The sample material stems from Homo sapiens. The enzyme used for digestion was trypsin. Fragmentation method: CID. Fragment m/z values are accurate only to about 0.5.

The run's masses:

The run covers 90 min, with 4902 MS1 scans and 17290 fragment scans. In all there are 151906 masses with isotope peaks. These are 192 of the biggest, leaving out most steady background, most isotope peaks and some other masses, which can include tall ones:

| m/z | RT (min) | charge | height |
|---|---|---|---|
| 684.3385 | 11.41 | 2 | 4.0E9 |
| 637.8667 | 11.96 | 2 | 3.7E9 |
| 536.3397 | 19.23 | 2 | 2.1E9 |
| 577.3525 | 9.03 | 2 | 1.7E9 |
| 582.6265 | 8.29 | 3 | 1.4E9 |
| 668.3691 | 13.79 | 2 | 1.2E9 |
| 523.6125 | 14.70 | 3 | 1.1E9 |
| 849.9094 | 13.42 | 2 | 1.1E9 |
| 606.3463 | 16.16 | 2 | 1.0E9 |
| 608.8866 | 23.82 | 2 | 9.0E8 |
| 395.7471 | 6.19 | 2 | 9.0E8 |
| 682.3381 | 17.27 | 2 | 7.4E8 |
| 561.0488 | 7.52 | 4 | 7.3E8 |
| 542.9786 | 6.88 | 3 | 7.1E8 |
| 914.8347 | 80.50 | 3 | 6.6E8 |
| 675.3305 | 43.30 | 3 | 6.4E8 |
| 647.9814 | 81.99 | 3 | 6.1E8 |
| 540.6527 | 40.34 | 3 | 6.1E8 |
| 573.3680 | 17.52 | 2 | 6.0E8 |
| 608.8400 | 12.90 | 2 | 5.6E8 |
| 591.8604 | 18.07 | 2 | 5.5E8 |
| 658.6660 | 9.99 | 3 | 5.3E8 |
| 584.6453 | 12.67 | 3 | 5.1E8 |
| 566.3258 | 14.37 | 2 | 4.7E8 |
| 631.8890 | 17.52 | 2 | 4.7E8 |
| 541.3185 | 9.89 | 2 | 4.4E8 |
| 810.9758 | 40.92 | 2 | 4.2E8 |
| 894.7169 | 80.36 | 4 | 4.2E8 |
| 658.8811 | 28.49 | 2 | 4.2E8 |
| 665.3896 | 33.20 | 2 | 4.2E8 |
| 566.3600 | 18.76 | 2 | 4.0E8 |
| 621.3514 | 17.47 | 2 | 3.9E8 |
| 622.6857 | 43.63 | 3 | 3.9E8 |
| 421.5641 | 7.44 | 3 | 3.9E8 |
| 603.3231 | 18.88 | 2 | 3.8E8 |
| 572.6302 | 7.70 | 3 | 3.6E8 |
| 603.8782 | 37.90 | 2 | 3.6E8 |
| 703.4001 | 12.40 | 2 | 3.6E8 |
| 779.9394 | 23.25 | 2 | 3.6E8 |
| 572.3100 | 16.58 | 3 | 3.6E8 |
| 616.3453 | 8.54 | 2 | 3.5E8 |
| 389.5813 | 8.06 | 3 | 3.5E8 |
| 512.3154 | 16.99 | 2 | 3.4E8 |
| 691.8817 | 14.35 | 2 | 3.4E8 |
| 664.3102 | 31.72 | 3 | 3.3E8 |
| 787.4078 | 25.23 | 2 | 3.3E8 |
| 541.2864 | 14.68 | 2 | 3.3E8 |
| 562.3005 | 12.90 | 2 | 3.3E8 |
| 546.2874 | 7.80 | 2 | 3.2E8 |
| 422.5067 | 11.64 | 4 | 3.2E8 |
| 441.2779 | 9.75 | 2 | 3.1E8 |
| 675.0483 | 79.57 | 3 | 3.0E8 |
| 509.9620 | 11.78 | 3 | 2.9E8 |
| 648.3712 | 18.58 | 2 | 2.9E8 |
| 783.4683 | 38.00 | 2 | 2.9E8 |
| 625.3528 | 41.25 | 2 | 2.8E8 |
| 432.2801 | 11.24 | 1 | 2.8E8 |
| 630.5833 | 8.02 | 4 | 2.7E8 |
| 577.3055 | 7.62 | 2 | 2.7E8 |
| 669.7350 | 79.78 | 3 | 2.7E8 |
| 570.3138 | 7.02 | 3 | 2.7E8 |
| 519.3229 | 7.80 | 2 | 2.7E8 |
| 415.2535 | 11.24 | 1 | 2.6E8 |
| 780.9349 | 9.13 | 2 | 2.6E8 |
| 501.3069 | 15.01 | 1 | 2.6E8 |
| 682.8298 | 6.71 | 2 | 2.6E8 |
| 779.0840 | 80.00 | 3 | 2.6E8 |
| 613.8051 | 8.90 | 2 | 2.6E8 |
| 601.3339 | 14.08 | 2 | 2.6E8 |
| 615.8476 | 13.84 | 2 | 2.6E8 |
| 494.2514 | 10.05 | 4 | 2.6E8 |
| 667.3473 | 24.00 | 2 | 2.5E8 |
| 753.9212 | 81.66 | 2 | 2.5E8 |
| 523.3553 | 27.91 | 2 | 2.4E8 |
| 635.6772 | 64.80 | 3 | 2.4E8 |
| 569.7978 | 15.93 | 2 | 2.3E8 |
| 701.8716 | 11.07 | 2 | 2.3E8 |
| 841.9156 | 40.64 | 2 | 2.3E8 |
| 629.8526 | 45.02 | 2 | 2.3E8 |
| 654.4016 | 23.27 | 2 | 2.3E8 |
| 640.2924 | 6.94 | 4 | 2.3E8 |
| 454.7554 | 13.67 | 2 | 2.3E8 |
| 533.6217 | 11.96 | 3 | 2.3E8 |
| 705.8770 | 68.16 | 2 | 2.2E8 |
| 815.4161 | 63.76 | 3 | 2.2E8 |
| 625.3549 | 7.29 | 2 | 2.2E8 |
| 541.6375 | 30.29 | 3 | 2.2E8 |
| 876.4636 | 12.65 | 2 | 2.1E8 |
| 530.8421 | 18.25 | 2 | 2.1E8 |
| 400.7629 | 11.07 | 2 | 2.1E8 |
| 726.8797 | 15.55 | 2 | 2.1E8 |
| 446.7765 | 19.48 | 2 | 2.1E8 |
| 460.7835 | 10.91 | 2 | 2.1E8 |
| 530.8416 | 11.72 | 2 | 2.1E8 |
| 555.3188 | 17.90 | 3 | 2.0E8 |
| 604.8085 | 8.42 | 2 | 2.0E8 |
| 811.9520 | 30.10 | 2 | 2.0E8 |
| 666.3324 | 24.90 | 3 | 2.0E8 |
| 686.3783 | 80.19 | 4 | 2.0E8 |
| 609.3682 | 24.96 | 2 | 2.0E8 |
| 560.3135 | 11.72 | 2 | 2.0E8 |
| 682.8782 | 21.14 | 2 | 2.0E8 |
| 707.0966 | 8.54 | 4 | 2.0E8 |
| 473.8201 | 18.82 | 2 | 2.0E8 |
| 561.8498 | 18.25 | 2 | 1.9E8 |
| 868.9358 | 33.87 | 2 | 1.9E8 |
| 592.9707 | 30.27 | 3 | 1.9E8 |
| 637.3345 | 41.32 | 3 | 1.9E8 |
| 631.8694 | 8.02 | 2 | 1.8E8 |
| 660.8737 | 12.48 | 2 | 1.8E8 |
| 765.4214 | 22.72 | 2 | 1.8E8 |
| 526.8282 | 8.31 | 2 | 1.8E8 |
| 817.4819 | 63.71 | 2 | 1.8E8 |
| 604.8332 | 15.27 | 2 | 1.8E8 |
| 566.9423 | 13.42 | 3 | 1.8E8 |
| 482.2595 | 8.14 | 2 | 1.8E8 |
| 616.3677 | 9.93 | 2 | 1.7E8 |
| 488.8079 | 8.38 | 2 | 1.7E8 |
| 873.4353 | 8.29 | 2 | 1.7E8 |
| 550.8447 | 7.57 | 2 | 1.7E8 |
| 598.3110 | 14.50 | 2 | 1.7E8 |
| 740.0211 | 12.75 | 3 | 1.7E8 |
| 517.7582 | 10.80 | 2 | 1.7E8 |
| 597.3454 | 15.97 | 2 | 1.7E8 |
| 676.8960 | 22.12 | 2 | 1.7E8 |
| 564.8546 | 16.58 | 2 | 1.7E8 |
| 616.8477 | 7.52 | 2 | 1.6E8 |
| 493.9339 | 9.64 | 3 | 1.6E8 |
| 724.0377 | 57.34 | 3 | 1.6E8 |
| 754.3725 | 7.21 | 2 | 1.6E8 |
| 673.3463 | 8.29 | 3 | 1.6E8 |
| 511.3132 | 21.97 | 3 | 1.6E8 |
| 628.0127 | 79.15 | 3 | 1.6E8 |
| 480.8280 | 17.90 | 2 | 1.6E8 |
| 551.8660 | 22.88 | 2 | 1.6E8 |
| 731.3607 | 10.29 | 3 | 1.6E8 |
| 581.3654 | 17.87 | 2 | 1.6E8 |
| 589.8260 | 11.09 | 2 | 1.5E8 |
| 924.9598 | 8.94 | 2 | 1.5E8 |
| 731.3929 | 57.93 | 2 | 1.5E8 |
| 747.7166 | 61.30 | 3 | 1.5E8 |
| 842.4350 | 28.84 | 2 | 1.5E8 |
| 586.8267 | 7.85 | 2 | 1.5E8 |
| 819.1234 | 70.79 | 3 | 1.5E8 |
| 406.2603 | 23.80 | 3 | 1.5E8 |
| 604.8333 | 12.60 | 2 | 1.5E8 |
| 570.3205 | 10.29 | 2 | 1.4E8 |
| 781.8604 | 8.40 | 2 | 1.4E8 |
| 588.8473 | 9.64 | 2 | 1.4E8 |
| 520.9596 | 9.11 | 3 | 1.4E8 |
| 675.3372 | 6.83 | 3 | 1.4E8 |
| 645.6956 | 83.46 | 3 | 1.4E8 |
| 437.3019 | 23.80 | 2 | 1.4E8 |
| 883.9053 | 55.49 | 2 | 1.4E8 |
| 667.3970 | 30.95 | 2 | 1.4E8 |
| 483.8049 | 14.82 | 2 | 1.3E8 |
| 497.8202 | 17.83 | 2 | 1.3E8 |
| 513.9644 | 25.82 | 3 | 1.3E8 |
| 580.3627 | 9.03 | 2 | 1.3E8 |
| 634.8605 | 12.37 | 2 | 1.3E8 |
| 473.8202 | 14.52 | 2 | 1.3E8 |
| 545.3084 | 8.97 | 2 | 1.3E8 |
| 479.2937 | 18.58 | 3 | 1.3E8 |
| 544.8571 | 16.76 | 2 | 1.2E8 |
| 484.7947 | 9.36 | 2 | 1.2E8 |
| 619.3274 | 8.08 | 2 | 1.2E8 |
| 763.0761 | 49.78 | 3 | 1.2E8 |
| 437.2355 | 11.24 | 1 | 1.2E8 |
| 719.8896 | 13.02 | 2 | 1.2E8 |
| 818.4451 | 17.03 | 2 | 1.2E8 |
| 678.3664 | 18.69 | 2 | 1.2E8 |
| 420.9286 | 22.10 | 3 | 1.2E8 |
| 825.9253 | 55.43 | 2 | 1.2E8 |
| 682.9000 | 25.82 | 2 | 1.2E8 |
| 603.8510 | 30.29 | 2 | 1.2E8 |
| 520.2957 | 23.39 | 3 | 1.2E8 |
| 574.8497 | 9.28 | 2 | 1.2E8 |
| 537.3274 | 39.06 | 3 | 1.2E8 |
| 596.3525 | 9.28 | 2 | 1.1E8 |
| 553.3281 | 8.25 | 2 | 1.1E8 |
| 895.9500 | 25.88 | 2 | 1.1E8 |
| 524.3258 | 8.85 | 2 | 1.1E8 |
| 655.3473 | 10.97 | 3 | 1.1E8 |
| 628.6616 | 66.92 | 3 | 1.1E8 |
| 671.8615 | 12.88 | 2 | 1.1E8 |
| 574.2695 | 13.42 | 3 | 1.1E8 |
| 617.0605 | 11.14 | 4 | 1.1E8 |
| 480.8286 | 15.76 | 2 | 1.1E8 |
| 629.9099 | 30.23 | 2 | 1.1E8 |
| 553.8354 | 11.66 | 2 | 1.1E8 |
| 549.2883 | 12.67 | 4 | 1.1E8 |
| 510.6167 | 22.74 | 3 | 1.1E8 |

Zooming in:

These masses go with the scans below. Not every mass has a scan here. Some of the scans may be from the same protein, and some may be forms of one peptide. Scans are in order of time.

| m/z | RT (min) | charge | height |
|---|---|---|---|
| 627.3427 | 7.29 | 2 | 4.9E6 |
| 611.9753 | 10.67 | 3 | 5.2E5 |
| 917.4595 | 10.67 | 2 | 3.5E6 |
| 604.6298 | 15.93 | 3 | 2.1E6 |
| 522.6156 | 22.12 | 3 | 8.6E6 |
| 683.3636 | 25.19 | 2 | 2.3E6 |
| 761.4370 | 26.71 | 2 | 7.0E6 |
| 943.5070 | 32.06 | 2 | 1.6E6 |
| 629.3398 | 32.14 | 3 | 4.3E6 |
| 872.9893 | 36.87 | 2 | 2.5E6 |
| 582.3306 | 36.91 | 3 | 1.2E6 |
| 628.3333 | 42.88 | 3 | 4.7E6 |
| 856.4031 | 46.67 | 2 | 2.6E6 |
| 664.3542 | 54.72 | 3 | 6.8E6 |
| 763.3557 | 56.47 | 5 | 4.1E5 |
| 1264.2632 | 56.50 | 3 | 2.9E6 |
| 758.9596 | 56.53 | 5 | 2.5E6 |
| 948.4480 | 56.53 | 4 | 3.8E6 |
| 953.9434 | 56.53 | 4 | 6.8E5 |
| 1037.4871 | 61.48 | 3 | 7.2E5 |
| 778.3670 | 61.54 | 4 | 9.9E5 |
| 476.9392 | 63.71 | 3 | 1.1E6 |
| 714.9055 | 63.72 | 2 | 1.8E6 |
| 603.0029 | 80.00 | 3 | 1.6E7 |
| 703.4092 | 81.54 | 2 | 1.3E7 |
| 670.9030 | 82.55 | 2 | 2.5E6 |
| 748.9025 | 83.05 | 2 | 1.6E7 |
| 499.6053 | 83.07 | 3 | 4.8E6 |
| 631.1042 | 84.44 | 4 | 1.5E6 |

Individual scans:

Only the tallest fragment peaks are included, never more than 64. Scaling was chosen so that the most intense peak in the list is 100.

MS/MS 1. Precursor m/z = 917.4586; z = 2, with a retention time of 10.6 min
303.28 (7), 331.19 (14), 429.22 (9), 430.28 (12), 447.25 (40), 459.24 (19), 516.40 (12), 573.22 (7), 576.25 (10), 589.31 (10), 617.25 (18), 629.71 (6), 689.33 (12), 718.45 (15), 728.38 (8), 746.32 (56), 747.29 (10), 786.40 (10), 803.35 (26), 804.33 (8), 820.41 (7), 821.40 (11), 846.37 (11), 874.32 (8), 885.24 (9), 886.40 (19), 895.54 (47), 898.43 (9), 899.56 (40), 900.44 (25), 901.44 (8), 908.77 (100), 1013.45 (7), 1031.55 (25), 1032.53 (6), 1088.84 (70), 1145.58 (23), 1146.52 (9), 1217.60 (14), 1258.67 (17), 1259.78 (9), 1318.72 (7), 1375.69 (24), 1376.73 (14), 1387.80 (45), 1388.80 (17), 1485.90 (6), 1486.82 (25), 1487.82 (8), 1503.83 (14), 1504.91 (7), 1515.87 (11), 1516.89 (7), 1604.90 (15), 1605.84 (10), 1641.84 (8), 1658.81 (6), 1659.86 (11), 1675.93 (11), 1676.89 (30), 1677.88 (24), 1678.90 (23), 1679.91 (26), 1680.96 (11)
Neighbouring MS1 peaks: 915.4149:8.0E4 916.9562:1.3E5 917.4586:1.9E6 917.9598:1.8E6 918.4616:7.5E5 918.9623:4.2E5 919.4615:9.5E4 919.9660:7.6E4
Ion assignments: 447.25 [y4], 576.25 [y5], 689.33 [y6], 1088.84 [y10], 1217.60 [y11], 1318.72 [y12], 1375.69 [y13], 1503.83 [y14], 331.19 [b1], 459.24 [b2], 516.40 [b3], 617.25 [b4], 746.32 [b5], 1145.58 [b9], 1258.67 [b10], 1387.80 [b11], 1515.87 [b12], 1659.86 [b14], 429.22 [y4-H2O], 430.28 [y4-NH3], 898.43 [y8-H2O], 899.56 [y8-NH3], 1485.90 [y14-H2O], 728.38 [b5-H2O], 1641.84 [b14-H2O], 303.28 [a1], 589.31 [a4], 718.45 [a5], 786.40 [b6-NH3 or y7-NH3], 803.35 [b6 or y7], 1031.55 [y9 or b8], 908.77 [precursor-H2O²⁺], 747.29 [b5 M+1], 1146.52 [b9 M+1], 1259.78 [b10 M+1], 1376.73 [y13 M+1], 1388.80 [b11 M+1], 1504.91 [y14 M+1], 1516.89 [b12 M+1]
Proposed peptide: [TMT6plex]-TQGTEGDLNLEQGSR
Certainty: 99%
Protein: Paralemmin-3 (PALM3, A6NDB9)

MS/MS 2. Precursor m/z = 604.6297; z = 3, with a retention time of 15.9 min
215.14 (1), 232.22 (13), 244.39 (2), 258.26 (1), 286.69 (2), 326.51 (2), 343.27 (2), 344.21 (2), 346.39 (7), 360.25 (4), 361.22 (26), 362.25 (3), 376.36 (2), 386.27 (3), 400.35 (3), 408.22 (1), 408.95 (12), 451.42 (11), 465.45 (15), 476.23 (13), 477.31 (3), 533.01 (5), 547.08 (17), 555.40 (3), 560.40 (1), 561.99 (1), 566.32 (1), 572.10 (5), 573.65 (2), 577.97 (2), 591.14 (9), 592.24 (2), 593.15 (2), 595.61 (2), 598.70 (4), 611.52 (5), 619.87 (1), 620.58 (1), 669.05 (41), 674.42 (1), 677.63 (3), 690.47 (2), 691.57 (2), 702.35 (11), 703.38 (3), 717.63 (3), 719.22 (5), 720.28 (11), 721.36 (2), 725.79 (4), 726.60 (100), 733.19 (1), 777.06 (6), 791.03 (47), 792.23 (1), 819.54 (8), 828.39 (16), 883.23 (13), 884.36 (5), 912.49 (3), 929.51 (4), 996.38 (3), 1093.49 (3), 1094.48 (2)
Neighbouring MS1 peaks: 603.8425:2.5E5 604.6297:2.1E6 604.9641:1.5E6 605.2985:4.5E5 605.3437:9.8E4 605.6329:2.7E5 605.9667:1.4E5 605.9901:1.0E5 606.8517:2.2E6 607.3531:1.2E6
Ion assignments: 232.22 [y2], 361.22 [y3], 476.23 [y4], 591.14 [y5], 720.28 [y6], 883.23 [y7], 996.38 [y8], 1093.49 [y9], 386.27 [b1], 572.10 [b3], 719.22 [b4], 360.25 [b4²⁺], 408.95 [b5²⁺], 929.51 [b6], 465.45 [b6²⁺], 611.52 [b8²⁺], 669.05 [b9²⁺], 726.60 [b10²⁺], 791.03 [b11²⁺], 819.54 [b12²⁺], 343.27 [y3-H2O], 702.35 [b4-NH3], 912.49 [b6-NH3], 547.08 [b7²⁺ or y9²⁺], 598.70 [precursor-H2O³⁺], 362.25 [y3 M+1], 477.31 [y4 M+1], 592.24 [y5 M+1], 703.38 [b4-NH3 M+1], 721.36 [y6 M+1], 884.36 [y7 M+1], 1094.48 [y9 M+1]
Proposed peptide: [TMT6plex]-REGFPLYEDDEGR
Certainty: 99%
Protein: Partitioning defective 3 homolog B (PARD3B, Q8TEW8)

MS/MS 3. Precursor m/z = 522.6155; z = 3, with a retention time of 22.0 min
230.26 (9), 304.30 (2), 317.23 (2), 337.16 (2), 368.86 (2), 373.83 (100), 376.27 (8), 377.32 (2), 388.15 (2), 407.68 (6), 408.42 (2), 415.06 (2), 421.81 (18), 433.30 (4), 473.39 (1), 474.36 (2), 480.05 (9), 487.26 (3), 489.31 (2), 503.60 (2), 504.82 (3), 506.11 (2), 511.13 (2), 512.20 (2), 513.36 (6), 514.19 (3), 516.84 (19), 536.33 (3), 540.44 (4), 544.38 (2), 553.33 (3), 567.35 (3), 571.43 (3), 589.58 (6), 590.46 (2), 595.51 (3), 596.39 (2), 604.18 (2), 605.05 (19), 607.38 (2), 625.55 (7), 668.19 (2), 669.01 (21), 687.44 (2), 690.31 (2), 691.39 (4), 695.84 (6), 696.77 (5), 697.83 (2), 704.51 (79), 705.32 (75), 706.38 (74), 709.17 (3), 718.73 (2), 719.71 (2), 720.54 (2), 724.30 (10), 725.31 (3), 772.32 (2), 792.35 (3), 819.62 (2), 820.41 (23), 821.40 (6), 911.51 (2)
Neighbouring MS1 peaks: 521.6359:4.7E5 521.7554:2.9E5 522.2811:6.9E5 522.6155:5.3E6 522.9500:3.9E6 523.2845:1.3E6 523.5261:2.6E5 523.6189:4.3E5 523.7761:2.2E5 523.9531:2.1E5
Ion assignments: 376.27 [y1], 433.30 [y2], 724.30 [y4], 540.44 [y7²⁺], 625.55 [y9²⁺], 317.23 [b1], 388.15 [b2], 487.26 [b3], 691.39 [b5], 421.81 [b6²⁺], 567.35 [b8²⁺], 516.84 [precursor-H2O³⁺], 377.32 [y1 M+1], 725.31 [y4 M+1]
Proposed peptide: [TMT6plex]-SAVGFEYQGK[TMT6plex] and a sodium ion in place of a proton (+21.982 Da), position not fixed by the fragments
Certainty: 40%
Protein: Src substrate cortactin (CTTN, Q14247), if the peptide is right

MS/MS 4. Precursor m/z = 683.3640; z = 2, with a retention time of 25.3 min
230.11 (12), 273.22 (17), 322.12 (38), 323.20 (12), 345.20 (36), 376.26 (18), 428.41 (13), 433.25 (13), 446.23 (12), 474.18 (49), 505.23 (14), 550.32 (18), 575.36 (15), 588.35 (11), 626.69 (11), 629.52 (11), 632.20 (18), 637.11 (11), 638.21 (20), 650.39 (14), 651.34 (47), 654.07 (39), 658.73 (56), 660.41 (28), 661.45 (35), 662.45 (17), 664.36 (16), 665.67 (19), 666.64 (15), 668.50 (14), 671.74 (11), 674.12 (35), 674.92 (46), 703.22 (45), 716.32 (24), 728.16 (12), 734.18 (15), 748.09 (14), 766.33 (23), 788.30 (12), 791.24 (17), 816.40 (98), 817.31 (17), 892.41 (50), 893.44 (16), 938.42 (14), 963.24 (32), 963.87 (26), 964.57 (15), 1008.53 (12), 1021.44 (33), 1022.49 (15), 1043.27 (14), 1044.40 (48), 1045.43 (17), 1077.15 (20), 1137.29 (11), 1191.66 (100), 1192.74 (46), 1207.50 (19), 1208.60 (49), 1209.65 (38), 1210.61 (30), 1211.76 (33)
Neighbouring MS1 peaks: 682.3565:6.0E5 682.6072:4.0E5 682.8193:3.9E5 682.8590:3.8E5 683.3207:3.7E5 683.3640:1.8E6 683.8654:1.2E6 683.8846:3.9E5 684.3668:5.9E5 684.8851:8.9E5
Ion assignments: 550.32 [y4], 734.18 [y6], 791.24 [y7], 892.41 [y8], 1021.44 [y9], 345.20 [b1], 474.18 [b2], 575.36 [b3], 632.20 [b4], 703.22 [b5], 816.40 [b6], 963.24 [b7], 1191.66 [b9], 716.32 [y6-H2O], 446.23 [a2], 674.12 [precursor-H2O²⁺], 817.31 [b6 M+1], 893.44 [y8 M+1], 1022.49 [y9 M+1], 1192.74 [b9 M+1]
Proposed peptide: [TMT6plex]-DETGAIFIDR
Certainty: 99%
Protein: BTB/POZ domain-containing protein KCTD3 (KCTD3, Q9Y597) (or a close relative)

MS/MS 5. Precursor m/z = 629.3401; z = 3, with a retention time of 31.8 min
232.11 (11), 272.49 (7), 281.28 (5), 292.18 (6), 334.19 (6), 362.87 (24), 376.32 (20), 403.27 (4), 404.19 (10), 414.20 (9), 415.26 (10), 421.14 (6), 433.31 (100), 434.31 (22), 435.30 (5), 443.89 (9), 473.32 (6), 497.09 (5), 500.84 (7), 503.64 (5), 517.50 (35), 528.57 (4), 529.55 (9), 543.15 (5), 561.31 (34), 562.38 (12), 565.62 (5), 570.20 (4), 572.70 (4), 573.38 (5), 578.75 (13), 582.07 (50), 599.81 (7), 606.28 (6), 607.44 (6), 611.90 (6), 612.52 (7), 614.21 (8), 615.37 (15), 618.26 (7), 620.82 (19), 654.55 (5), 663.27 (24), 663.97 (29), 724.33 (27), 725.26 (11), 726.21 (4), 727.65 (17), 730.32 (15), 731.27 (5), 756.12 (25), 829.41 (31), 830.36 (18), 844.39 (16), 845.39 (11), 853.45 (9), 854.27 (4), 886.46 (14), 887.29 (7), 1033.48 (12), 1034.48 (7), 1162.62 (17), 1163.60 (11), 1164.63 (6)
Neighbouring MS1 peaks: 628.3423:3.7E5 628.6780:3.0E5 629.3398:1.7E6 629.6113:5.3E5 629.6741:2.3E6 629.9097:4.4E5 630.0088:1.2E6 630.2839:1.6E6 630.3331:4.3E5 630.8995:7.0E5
Ion assignments: 376.32 [y1], 433.31 [y2], 561.31 [y3], 281.28 [y3²⁺], 724.33 [y4], 362.87 [y4²⁺], 853.45 [y5], 500.84 [y6²⁺], 529.55 [y7²⁺], 578.75 [y8²⁺], 614.21 [y9²⁺], 730.32 [b5], 829.41 [b6], 886.46 [b7], 443.89 [b7²⁺], 1033.48 [b8], 517.50 [b8²⁺], 1162.62 [b9], 582.07 [b9²⁺], 663.27 [b10²⁺], 727.65 [b11²⁺], 756.12 [b12²⁺], 415.26 [y2-H2O or b6²⁺], 434.31 [y2 M+1], 562.38 [y3 M+1], 725.26 [y4 M+1], 731.27 [b5 M+1], 830.36 [b6 M+1], 854.27 [y5 M+1], 887.29 [b7 M+1], 1034.48 [b8 M+1], 1163.60 [b9 M+1]
Proposed peptide: [TMT6plex]-VDQSAVGFEYQGK[TMT6plex]
Certainty: 99%
Protein: Src substrate cortactin (CTTN, Q14247)

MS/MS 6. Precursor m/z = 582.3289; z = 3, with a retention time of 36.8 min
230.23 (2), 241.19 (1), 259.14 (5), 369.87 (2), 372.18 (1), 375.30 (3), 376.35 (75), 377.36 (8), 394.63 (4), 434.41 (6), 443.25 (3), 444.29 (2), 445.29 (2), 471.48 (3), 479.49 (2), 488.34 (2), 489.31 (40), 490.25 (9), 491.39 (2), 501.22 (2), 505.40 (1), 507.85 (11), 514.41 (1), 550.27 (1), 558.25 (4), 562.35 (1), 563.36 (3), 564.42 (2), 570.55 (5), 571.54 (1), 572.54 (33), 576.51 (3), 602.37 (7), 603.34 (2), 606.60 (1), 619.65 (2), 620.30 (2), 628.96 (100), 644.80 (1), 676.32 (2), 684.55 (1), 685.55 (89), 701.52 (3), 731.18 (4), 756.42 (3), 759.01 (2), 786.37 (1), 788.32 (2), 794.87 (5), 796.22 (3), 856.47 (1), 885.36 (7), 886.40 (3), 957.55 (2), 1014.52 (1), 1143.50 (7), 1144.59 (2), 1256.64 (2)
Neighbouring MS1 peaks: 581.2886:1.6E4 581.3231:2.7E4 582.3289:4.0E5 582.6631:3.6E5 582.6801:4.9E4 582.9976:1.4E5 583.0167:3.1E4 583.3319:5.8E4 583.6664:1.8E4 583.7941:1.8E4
Ion assignments: 376.35 [y1], 489.31 [y2], 602.37 [y3], 558.25 [b4], 756.42 [b6], 885.36 [b7], 443.25 [b7²⁺], 507.85 [b8²⁺], 1143.50 [b9], 572.54 [b9²⁺], 628.96 [b10²⁺], 685.55 [b11²⁺], 434.41 [b7-H2O²⁺], 563.36 [b9-H2O²⁺], 576.51 [precursor-H2O³⁺], 377.36 [y1 M+1], 490.25 [y2 M+1], 603.34 [y3 M+1], 886.40 [b7 M+1], 1144.59 [b9 M+1]
Proposed peptide: [TMT6plex]-DVGGPTEEELLK[TMT6plex]
Certainty: 99%
Protein: BTB/POZ domain-containing protein KCTD3 (KCTD3, Q9Y597)

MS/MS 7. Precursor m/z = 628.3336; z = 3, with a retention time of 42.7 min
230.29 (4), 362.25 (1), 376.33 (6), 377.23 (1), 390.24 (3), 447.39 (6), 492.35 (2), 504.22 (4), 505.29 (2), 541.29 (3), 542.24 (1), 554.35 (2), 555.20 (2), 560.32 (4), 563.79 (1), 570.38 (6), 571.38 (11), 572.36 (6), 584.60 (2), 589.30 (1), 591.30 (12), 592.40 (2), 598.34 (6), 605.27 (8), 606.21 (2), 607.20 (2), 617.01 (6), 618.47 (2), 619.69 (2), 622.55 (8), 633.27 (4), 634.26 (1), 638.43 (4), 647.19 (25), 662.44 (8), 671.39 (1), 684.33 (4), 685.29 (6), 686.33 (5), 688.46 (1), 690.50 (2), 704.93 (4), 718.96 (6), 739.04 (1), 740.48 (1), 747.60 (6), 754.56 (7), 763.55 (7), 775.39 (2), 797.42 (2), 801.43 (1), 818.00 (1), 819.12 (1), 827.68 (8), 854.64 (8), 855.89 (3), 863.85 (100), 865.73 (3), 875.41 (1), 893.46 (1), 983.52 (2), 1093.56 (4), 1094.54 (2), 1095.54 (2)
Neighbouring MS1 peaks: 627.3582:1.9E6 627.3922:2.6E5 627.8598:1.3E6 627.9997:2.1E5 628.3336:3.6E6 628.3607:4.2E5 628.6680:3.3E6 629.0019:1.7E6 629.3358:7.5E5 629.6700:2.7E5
Ion assignments: nothing assigned
Proposed peptide: none found

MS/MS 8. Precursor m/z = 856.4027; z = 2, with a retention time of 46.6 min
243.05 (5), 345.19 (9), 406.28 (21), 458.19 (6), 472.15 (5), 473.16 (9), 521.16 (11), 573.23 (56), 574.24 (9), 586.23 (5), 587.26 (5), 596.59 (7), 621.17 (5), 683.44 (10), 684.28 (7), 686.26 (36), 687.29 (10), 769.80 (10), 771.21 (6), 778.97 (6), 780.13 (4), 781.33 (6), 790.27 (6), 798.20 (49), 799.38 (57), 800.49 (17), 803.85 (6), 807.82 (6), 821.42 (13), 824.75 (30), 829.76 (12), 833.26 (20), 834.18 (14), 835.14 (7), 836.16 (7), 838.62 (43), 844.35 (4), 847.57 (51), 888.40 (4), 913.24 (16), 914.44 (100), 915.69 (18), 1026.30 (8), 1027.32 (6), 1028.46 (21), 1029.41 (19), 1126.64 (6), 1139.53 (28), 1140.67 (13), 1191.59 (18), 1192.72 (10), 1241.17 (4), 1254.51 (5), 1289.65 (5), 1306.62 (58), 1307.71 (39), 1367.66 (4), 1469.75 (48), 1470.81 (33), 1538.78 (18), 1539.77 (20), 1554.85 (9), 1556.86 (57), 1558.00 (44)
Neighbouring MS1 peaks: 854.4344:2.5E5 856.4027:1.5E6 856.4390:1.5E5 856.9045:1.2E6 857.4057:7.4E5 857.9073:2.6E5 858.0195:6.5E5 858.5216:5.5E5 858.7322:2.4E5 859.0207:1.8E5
Ion assignments: nothing assigned
Proposed peptide: no peptide assigned

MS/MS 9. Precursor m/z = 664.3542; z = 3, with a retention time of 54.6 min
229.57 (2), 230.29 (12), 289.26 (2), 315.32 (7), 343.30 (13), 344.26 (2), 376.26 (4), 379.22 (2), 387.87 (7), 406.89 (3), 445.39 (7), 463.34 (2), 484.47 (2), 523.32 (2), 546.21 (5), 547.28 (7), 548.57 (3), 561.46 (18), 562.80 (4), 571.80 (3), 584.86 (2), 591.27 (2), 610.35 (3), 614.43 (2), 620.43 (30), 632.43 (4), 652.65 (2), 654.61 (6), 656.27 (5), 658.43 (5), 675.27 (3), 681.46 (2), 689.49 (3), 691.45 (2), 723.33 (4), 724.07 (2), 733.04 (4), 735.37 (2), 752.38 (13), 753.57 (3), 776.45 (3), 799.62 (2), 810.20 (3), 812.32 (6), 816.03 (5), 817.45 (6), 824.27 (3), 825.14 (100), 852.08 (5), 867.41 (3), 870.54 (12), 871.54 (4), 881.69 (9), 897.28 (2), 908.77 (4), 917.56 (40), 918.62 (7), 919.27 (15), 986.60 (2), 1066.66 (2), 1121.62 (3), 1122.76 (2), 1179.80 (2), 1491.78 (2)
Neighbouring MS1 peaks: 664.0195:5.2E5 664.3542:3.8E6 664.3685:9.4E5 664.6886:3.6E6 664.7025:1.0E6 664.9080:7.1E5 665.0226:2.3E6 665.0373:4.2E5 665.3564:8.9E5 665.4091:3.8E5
Ion assignments: 376.26 [y1], 523.32 [y2], 610.35 [y3], 681.46 [y4], 752.38 [y5], 867.41 [y6], 689.49 [y10²⁺], 733.04 [y11²⁺], 776.45 [y12²⁺], 825.14 [y13²⁺], 343.30 [b1], 614.43 [b4], 562.80 [b8²⁺], 620.43 [b9²⁺], 691.45 [b11²⁺], 315.32 [a1], 753.57 [y5 M+1]
Proposed peptide: [TMT6plex]-LPSSPVYEDAASFK[TMT6plex] plus a sodium ion in place of a proton (+21.982 Da), site not determined
Certainty: 90%
Protein: Src substrate cortactin (CTTN, Q14247)

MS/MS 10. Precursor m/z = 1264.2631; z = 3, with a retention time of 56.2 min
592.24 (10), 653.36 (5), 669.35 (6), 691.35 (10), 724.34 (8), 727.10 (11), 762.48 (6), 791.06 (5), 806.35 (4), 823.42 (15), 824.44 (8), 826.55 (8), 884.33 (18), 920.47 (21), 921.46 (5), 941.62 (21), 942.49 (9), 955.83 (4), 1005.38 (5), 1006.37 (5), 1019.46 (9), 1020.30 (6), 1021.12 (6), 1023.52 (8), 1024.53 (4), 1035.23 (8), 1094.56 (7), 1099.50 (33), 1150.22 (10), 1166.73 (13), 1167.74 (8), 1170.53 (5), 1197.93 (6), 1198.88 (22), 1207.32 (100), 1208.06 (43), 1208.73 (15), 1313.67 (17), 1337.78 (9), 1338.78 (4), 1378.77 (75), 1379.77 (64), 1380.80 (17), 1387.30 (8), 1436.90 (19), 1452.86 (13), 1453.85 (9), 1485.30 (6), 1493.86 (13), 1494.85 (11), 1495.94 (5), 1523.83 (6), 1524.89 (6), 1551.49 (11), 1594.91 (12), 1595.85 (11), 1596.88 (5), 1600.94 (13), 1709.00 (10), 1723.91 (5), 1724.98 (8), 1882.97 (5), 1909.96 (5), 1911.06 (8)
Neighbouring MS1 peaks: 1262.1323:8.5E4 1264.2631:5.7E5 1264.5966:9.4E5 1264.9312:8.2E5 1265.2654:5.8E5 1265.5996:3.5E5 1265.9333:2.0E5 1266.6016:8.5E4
Ion assignments: 592.24 [y3], 691.35 [y4], 806.35 [y5], 920.47 [y6], 1019.46 [y7], 1166.73 [y8], 1378.77 [y10], 1493.86 [y11], 1594.91 [y12], 1723.91 [y13], 1909.96 [y14], 955.83 [y14²⁺], 653.36 [b5], 724.34 [b6], 823.42 [b7], 1023.52 [b9], 1094.56 [b10], 1337.78 [b12], 669.35 [b12²⁺], 1452.86 [b13], 727.10 [b13²⁺], 1523.83 [b14], 762.48 [b14²⁺], 791.06 [b15²⁺], 826.55 [b16²⁺], 884.33 [b17²⁺], 941.62 [b18²⁺], 1099.50 [b20²⁺], 1207.32 [b22²⁺], 824.44 [b7 M+1], 921.46 [y6 M+1], 1020.30 [y7 M+1], 1024.53 [b9 M+1], 1167.74 [y8 M+1], 1338.78 [b12 M+1], 1379.77 [y10 M+1], 1453.85 [b13 M+1], 1494.85 [y11 M+1], 1524.89 [b14 M+1], 1595.85 [y12 M+1]
Proposed peptide: [TMT6plex]-ASAGHAVSIAQDDAGADDWETDPDFVNDVSEK[TMT6plex]
Certainty: 99%
Protein: Src substrate cortactin (CTTN, Q14247)

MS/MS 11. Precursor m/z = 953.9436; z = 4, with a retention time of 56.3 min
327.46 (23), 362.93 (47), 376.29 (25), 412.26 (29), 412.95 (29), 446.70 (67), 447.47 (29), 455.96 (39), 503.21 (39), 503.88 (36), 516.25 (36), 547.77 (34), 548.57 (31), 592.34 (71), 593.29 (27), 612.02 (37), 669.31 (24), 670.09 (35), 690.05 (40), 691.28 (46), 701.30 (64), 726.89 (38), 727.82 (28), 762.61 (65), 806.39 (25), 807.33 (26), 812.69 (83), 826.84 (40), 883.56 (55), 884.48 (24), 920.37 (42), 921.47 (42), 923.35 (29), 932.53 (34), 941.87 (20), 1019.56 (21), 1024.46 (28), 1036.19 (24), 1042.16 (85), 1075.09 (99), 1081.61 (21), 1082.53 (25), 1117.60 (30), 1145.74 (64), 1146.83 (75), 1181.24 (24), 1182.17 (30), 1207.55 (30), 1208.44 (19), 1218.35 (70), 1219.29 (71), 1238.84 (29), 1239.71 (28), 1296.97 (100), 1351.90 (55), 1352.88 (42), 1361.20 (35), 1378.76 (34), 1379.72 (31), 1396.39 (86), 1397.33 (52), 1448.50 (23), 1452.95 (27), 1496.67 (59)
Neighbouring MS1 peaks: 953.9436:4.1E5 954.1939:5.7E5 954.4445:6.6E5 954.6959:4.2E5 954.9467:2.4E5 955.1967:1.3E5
Against scan 10, the neutral mass is about 21.98 Da heavier. The peaks in common include scan 10's b16²⁺, b18²⁺, y3, y4, y5, y6, y7 and y10. Moved by the same mass, divided by the ion's charge: that scan's b22²⁺ to 1218.35.
Ion assignments: 376.29 [y1], 592.34 [y3], 691.28 [y4], 806.39 [y5], 920.37 [y6], 1019.56 [y7], 1378.76 [y10], 1081.61 [y16²⁺], 1145.74 [y18²⁺], 1181.24 [y19²⁺], 1238.84 [y20²⁺], 516.25 [b4], 327.46 [b5²⁺], 362.93 [b6²⁺], 412.26 [b7²⁺], 455.96 [b8²⁺], 547.77 [b10²⁺], 612.02 [b11²⁺], 669.31 [b12²⁺], 726.89 [b13²⁺], 762.61 [b14²⁺], 826.84 [b16²⁺], 941.87 [b18²⁺], 1218.35 [b22²⁺], 593.29 [y3 M+1], 1379.72 [y10 M+1]
Proposed peptide: [TMT6plex]-ASAGHAVSIAQDDAGADDWETDPDFVNDVSEK[TMT6plex] with a sodium ion in place of a proton (+21.982 Da) (unlocalised)
Certainty: 90%
Protein: Src substrate cortactin (CTTN, Q14247)

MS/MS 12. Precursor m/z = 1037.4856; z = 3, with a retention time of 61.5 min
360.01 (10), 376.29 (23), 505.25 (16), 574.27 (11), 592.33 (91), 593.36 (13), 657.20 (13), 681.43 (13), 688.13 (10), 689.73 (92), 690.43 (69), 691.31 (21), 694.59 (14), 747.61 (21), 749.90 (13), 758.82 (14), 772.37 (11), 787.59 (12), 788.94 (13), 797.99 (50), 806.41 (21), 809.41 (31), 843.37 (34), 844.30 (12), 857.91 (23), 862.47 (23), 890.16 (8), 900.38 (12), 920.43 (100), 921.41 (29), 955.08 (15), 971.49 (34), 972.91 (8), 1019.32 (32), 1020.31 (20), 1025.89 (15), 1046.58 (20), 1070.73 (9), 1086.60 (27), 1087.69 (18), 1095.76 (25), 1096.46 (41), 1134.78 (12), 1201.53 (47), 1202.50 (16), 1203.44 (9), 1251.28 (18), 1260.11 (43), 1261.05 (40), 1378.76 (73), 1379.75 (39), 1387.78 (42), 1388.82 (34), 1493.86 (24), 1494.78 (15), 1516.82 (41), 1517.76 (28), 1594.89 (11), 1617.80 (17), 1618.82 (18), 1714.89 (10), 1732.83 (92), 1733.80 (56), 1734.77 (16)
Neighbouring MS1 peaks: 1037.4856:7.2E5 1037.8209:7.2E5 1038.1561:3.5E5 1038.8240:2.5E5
Compared with scan 10, this peptide measures about 680.33 Da lighter. Shared peaks include scan 10's y3, y5, y6, y7, y10, y11 and y12. Shifted by that mass: scan 10's b12 to 657.20 (b4 here), b13 to 772.37 (b5 here), b14 to 843.37 (b6 here).
Ion assignments: 376.29 [y1], 505.25 [y2], 592.33 [y3], 806.41 [y5], 920.43 [y6], 1019.32 [y7], 1378.76 [y10], 1493.86 [y11], 747.61 [y11²⁺], 1594.89 [y12], 797.99 [y12²⁺], 862.47 [y13²⁺], 1070.73 [y16²⁺], 1134.78 [y18²⁺], 657.20 [b4], 772.37 [b5], 843.37 [b6], 900.38 [b7], 971.49 [b8], 1086.60 [b9], 1201.53 [b10], 1387.78 [b11], 694.59 [b11²⁺], 1516.82 [b12], 758.82 [b12²⁺], 1617.80 [b13], 809.41 [b13²⁺], 1732.83 [b14], 972.91 [b16²⁺], 1046.58 [b17²⁺], 1096.46 [b18²⁺], 1260.11 [b21²⁺], 574.27 [y3-H2O], 788.94 [y12-H2O²⁺], 749.90 [b12-H2O²⁺], 857.91 [b14-H2O²⁺], 1251.28 [b21-H2O²⁺], 593.36 [y3 M+1], 844.30 [b6 M+1], 921.41 [y6 M+1], 1020.31 [y7 M+1], 1087.69 [b9 M+1], 1202.50 [b10 M+1], 1379.75 [y10 M+1], 1388.82 [b11 M+1], 1494.78 [y11 M+1], 1517.76 [b12 M+1], 1618.82 [b13 M+1], 1733.80 [b14 M+1]
Proposed peptide: [TMT6plex]-IAQDDAGADDWETDPDFVNDVSEK[TMT6plex]
Certainty: 99%
Protein: Src substrate cortactin (CTTN, Q14247)

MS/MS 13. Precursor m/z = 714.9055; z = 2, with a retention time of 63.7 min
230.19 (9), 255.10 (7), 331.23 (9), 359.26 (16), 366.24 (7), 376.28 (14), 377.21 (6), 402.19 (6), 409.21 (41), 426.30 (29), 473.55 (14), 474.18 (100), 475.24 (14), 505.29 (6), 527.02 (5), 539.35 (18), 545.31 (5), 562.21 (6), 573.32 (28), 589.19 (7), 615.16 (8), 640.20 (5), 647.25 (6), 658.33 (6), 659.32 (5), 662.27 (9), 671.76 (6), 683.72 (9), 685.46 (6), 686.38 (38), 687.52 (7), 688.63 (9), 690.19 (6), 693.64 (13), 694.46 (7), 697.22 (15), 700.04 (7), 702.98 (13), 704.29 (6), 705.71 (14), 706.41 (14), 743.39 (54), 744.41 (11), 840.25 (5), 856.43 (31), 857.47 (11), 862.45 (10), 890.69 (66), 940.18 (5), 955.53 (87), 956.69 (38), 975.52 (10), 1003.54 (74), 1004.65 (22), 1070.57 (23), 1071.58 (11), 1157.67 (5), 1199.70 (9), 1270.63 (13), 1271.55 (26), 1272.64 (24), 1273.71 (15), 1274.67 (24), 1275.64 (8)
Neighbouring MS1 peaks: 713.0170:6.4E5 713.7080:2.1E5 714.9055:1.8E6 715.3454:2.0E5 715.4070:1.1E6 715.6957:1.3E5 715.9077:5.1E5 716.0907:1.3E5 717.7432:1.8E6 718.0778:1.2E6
Ion assignments: 426.30 [y4], 539.35 [y5], 743.39 [y7], 856.43 [y8], 955.53 [y9], 1070.57 [y10], 359.26 [b1], 474.18 [b2], 573.32 [b3], 1003.54 [b7], 1157.67 [b9], 255.10 [y2-NH3], 409.21 [y4-NH3], 331.23 [a1], 545.31 [a3], 658.33 [a4], 862.45 [a6], 975.52 [a7], 686.38 [y6 or b4], 705.71 [precursor-H2O²⁺], 475.24 [b2 M+1], 744.41 [y7 M+1], 857.47 [y8 M+1], 956.69 [y9 M+1], 1004.65 [b7 M+1], 1071.58 [y10 M+1]
Proposed peptide: [TMT6plex]-EDVLGFLPGPR
Certainty: 99%
Protein: Paralemmin-3 (PALM3, A6NDB9)

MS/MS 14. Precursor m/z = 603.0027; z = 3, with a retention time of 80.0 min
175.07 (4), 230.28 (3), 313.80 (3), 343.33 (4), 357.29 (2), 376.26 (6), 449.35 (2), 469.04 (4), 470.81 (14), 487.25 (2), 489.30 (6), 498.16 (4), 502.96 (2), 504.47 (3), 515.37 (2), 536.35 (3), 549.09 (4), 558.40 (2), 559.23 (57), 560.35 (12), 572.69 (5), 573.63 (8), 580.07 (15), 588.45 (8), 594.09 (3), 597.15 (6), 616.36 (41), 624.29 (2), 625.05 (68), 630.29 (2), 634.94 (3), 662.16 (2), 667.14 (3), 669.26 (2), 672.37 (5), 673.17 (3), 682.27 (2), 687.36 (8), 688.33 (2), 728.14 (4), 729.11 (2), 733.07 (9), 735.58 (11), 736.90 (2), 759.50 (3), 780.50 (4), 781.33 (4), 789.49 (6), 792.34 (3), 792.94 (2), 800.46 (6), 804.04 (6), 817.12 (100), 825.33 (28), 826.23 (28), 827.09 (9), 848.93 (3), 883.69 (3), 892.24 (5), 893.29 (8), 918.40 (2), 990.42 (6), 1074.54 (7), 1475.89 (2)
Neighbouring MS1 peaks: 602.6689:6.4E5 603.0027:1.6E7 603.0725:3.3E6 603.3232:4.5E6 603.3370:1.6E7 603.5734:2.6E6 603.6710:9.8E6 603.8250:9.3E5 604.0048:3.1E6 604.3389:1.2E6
Ion assignments: nothing assigned
Proposed peptide: unassigned

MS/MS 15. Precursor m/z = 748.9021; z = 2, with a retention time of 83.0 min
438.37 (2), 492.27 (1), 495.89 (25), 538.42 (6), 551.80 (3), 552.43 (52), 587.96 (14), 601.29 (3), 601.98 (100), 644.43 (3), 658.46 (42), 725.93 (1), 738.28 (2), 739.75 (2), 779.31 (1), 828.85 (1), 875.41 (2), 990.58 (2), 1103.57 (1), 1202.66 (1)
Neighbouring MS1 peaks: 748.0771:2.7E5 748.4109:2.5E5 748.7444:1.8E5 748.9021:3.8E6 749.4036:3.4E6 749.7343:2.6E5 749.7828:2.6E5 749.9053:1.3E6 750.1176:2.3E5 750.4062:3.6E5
Ion assignments: 492.27 [b2], 738.28 [b4], 875.41 [b5], 990.58 [b6], 495.89 [b6²⁺], 1103.57 [b7], 552.43 [b7²⁺], 1202.66 [b8], 601.98 [b8²⁺], 658.46 [b9²⁺], 551.80 [y9-H2O²⁺]
Proposed peptide: [TMT6plex]-FDFVHDLVLY
Certainty: 99%
Protein: Clathrin heavy chain 1 (CLTC, Q00610)

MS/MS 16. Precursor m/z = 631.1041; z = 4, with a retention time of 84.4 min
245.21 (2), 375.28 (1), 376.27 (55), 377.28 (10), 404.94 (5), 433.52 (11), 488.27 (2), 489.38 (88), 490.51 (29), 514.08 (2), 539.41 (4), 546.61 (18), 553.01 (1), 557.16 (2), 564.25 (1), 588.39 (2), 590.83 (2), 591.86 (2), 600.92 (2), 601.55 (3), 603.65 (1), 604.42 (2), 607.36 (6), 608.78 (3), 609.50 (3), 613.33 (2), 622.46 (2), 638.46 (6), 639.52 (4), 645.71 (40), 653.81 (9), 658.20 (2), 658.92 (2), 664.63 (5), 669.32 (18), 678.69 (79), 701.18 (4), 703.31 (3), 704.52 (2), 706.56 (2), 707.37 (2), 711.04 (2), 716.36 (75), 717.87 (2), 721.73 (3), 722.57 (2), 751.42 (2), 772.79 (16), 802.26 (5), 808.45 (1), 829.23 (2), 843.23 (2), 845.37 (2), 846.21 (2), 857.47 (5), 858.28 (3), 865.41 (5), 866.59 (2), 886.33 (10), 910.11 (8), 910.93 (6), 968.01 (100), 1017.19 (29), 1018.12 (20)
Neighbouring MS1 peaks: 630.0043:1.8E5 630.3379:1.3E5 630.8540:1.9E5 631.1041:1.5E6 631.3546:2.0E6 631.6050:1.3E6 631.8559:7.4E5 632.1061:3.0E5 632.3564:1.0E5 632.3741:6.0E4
Ion assignments: 376.27 [y1], 489.38 [y2], 245.21 [y2²⁺], 588.39 [y3], 703.31 [y4], 608.78 [y8²⁺], 772.79 [y11²⁺], 857.47 [y13²⁺], 886.33 [y14²⁺], 539.41 [b3], 638.46 [b4], 751.42 [b5], 865.41 [b7], 433.52 [b7²⁺], 546.61 [b9²⁺], 653.81 [b11²⁺], 910.11 [b15²⁺], 1017.19 [b17²⁺], 377.28 [y1 M+1], 490.51 [y2 M+1], 866.59 [b7 M+1]
Proposed peptide: [TMT6plex]-LPVVIGGLLDVDC[Carbamidomethyl]SEDVIK[TMT6plex] plus a sodium ion in place of a proton (+21.982 Da), site not determined
Certainty: 90%
Protein: Clathrin heavy chain 1 (CLTC, Q00610)

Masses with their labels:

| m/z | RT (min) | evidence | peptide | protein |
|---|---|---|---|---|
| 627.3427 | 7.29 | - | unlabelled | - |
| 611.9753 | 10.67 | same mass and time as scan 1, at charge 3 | [TMT6plex]-TQGTEGDLNLEQGSR | PALM3 |
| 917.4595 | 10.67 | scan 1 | [TMT6plex]-TQGTEGDLNLEQGSR | PALM3 |
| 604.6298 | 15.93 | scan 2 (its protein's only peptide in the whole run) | [TMT6plex]-REGFPLYEDDEGR | PARD3B (rests on one peptide) |
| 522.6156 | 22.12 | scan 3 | [TMT6plex]-SAVGFEYQGK[TMT6plex] with a sodium ion in place of a proton (+21.982 Da); the site is not settled (only a guess) | CTTN, if the peptide is right |
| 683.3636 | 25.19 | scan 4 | [TMT6plex]-DETGAIFIDR | KCTD3 (or a close relative) |
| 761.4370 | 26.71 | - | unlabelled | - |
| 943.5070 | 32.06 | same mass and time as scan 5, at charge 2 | [TMT6plex]-VDQSAVGFEYQGK[TMT6plex] | CTTN |
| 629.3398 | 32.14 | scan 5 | [TMT6plex]-VDQSAVGFEYQGK[TMT6plex] | CTTN |
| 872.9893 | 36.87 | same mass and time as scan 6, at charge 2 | [TMT6plex]-DVGGPTEEELLK[TMT6plex] | KCTD3 |
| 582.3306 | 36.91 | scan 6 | [TMT6plex]-DVGGPTEEELLK[TMT6plex] | KCTD3 |
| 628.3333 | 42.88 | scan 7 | unlabelled | - |
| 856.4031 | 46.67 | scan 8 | unlabelled | - |
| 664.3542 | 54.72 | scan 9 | [TMT6plex]-LPSSPVYEDAASFK[TMT6plex] + a sodium ion in place of a proton (+21.982 Da) (site open) | CTTN |
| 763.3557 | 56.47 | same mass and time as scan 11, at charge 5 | [TMT6plex]-ASAGHAVSIAQDDAGADDWETDPDFVNDVSEK[TMT6plex], carrying a sodium ion in place of a proton (+21.982 Da) at an undetermined site | CTTN |
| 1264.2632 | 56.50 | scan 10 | [TMT6plex]-ASAGHAVSIAQDDAGADDWETDPDFVNDVSEK[TMT6plex] | CTTN |
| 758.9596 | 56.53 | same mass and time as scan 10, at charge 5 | [TMT6plex]-ASAGHAVSIAQDDAGADDWETDPDFVNDVSEK[TMT6plex] | CTTN |
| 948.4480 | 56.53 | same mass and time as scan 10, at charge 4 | [TMT6plex]-ASAGHAVSIAQDDAGADDWETDPDFVNDVSEK[TMT6plex] | CTTN |
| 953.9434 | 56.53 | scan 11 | [TMT6plex]-ASAGHAVSIAQDDAGADDWETDPDFVNDVSEK[TMT6plex] plus a sodium ion in place of a proton (+21.982 Da), site not determined | CTTN |
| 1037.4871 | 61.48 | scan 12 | [TMT6plex]-IAQDDAGADDWETDPDFVNDVSEK[TMT6plex] | CTTN |
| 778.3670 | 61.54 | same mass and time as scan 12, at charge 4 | [TMT6plex]-IAQDDAGADDWETDPDFVNDVSEK[TMT6plex] | CTTN |
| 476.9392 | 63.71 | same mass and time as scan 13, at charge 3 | [TMT6plex]-EDVLGFLPGPR | PALM3 |
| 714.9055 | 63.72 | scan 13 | [TMT6plex]-EDVLGFLPGPR | PALM3 |
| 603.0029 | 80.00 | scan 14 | unlabelled | - |
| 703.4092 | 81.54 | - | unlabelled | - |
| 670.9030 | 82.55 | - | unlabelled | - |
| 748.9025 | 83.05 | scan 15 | [TMT6plex]-FDFVHDLVLY | CLTC |
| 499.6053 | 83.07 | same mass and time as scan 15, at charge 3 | [TMT6plex]-FDFVHDLVLY | CLTC |
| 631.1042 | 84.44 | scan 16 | [TMT6plex]-LPVVIGGLLDVDC[Carbamidomethyl]SEDVIK[TMT6plex] with a sodium ion in place of a proton (+21.982 Da); the site is not settled | CLTC |

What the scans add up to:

- Scans 1 and 13: 2 peptides of Paralemmin-3 (PALM3, A6NDB9). These scans cover residues 161-171 and 531-545 of its 673 residues.
- Scans 4 and 6: 2 peptides of BTB/POZ domain-containing protein KCTD3 (KCTD3, Q9Y597). These scans cover residues 57-66 and 583-594 of its 815 residues. 1 of the peptides could also come from a close relative.
- Scans 5, 9, 10, 11 and 12: 4 peptides of Src substrate cortactin (CTTN, Q14247). These scans cover residues 4-35, 132-144 and 415-428 of its 550 residues. Scan 3 may belong here too.
- Scans 15 and 16: 2 peptides of Clathrin heavy chain 1 (CLTC, Q00610). These scans cover residues 781-790 and 812-830 of its 1675 residues.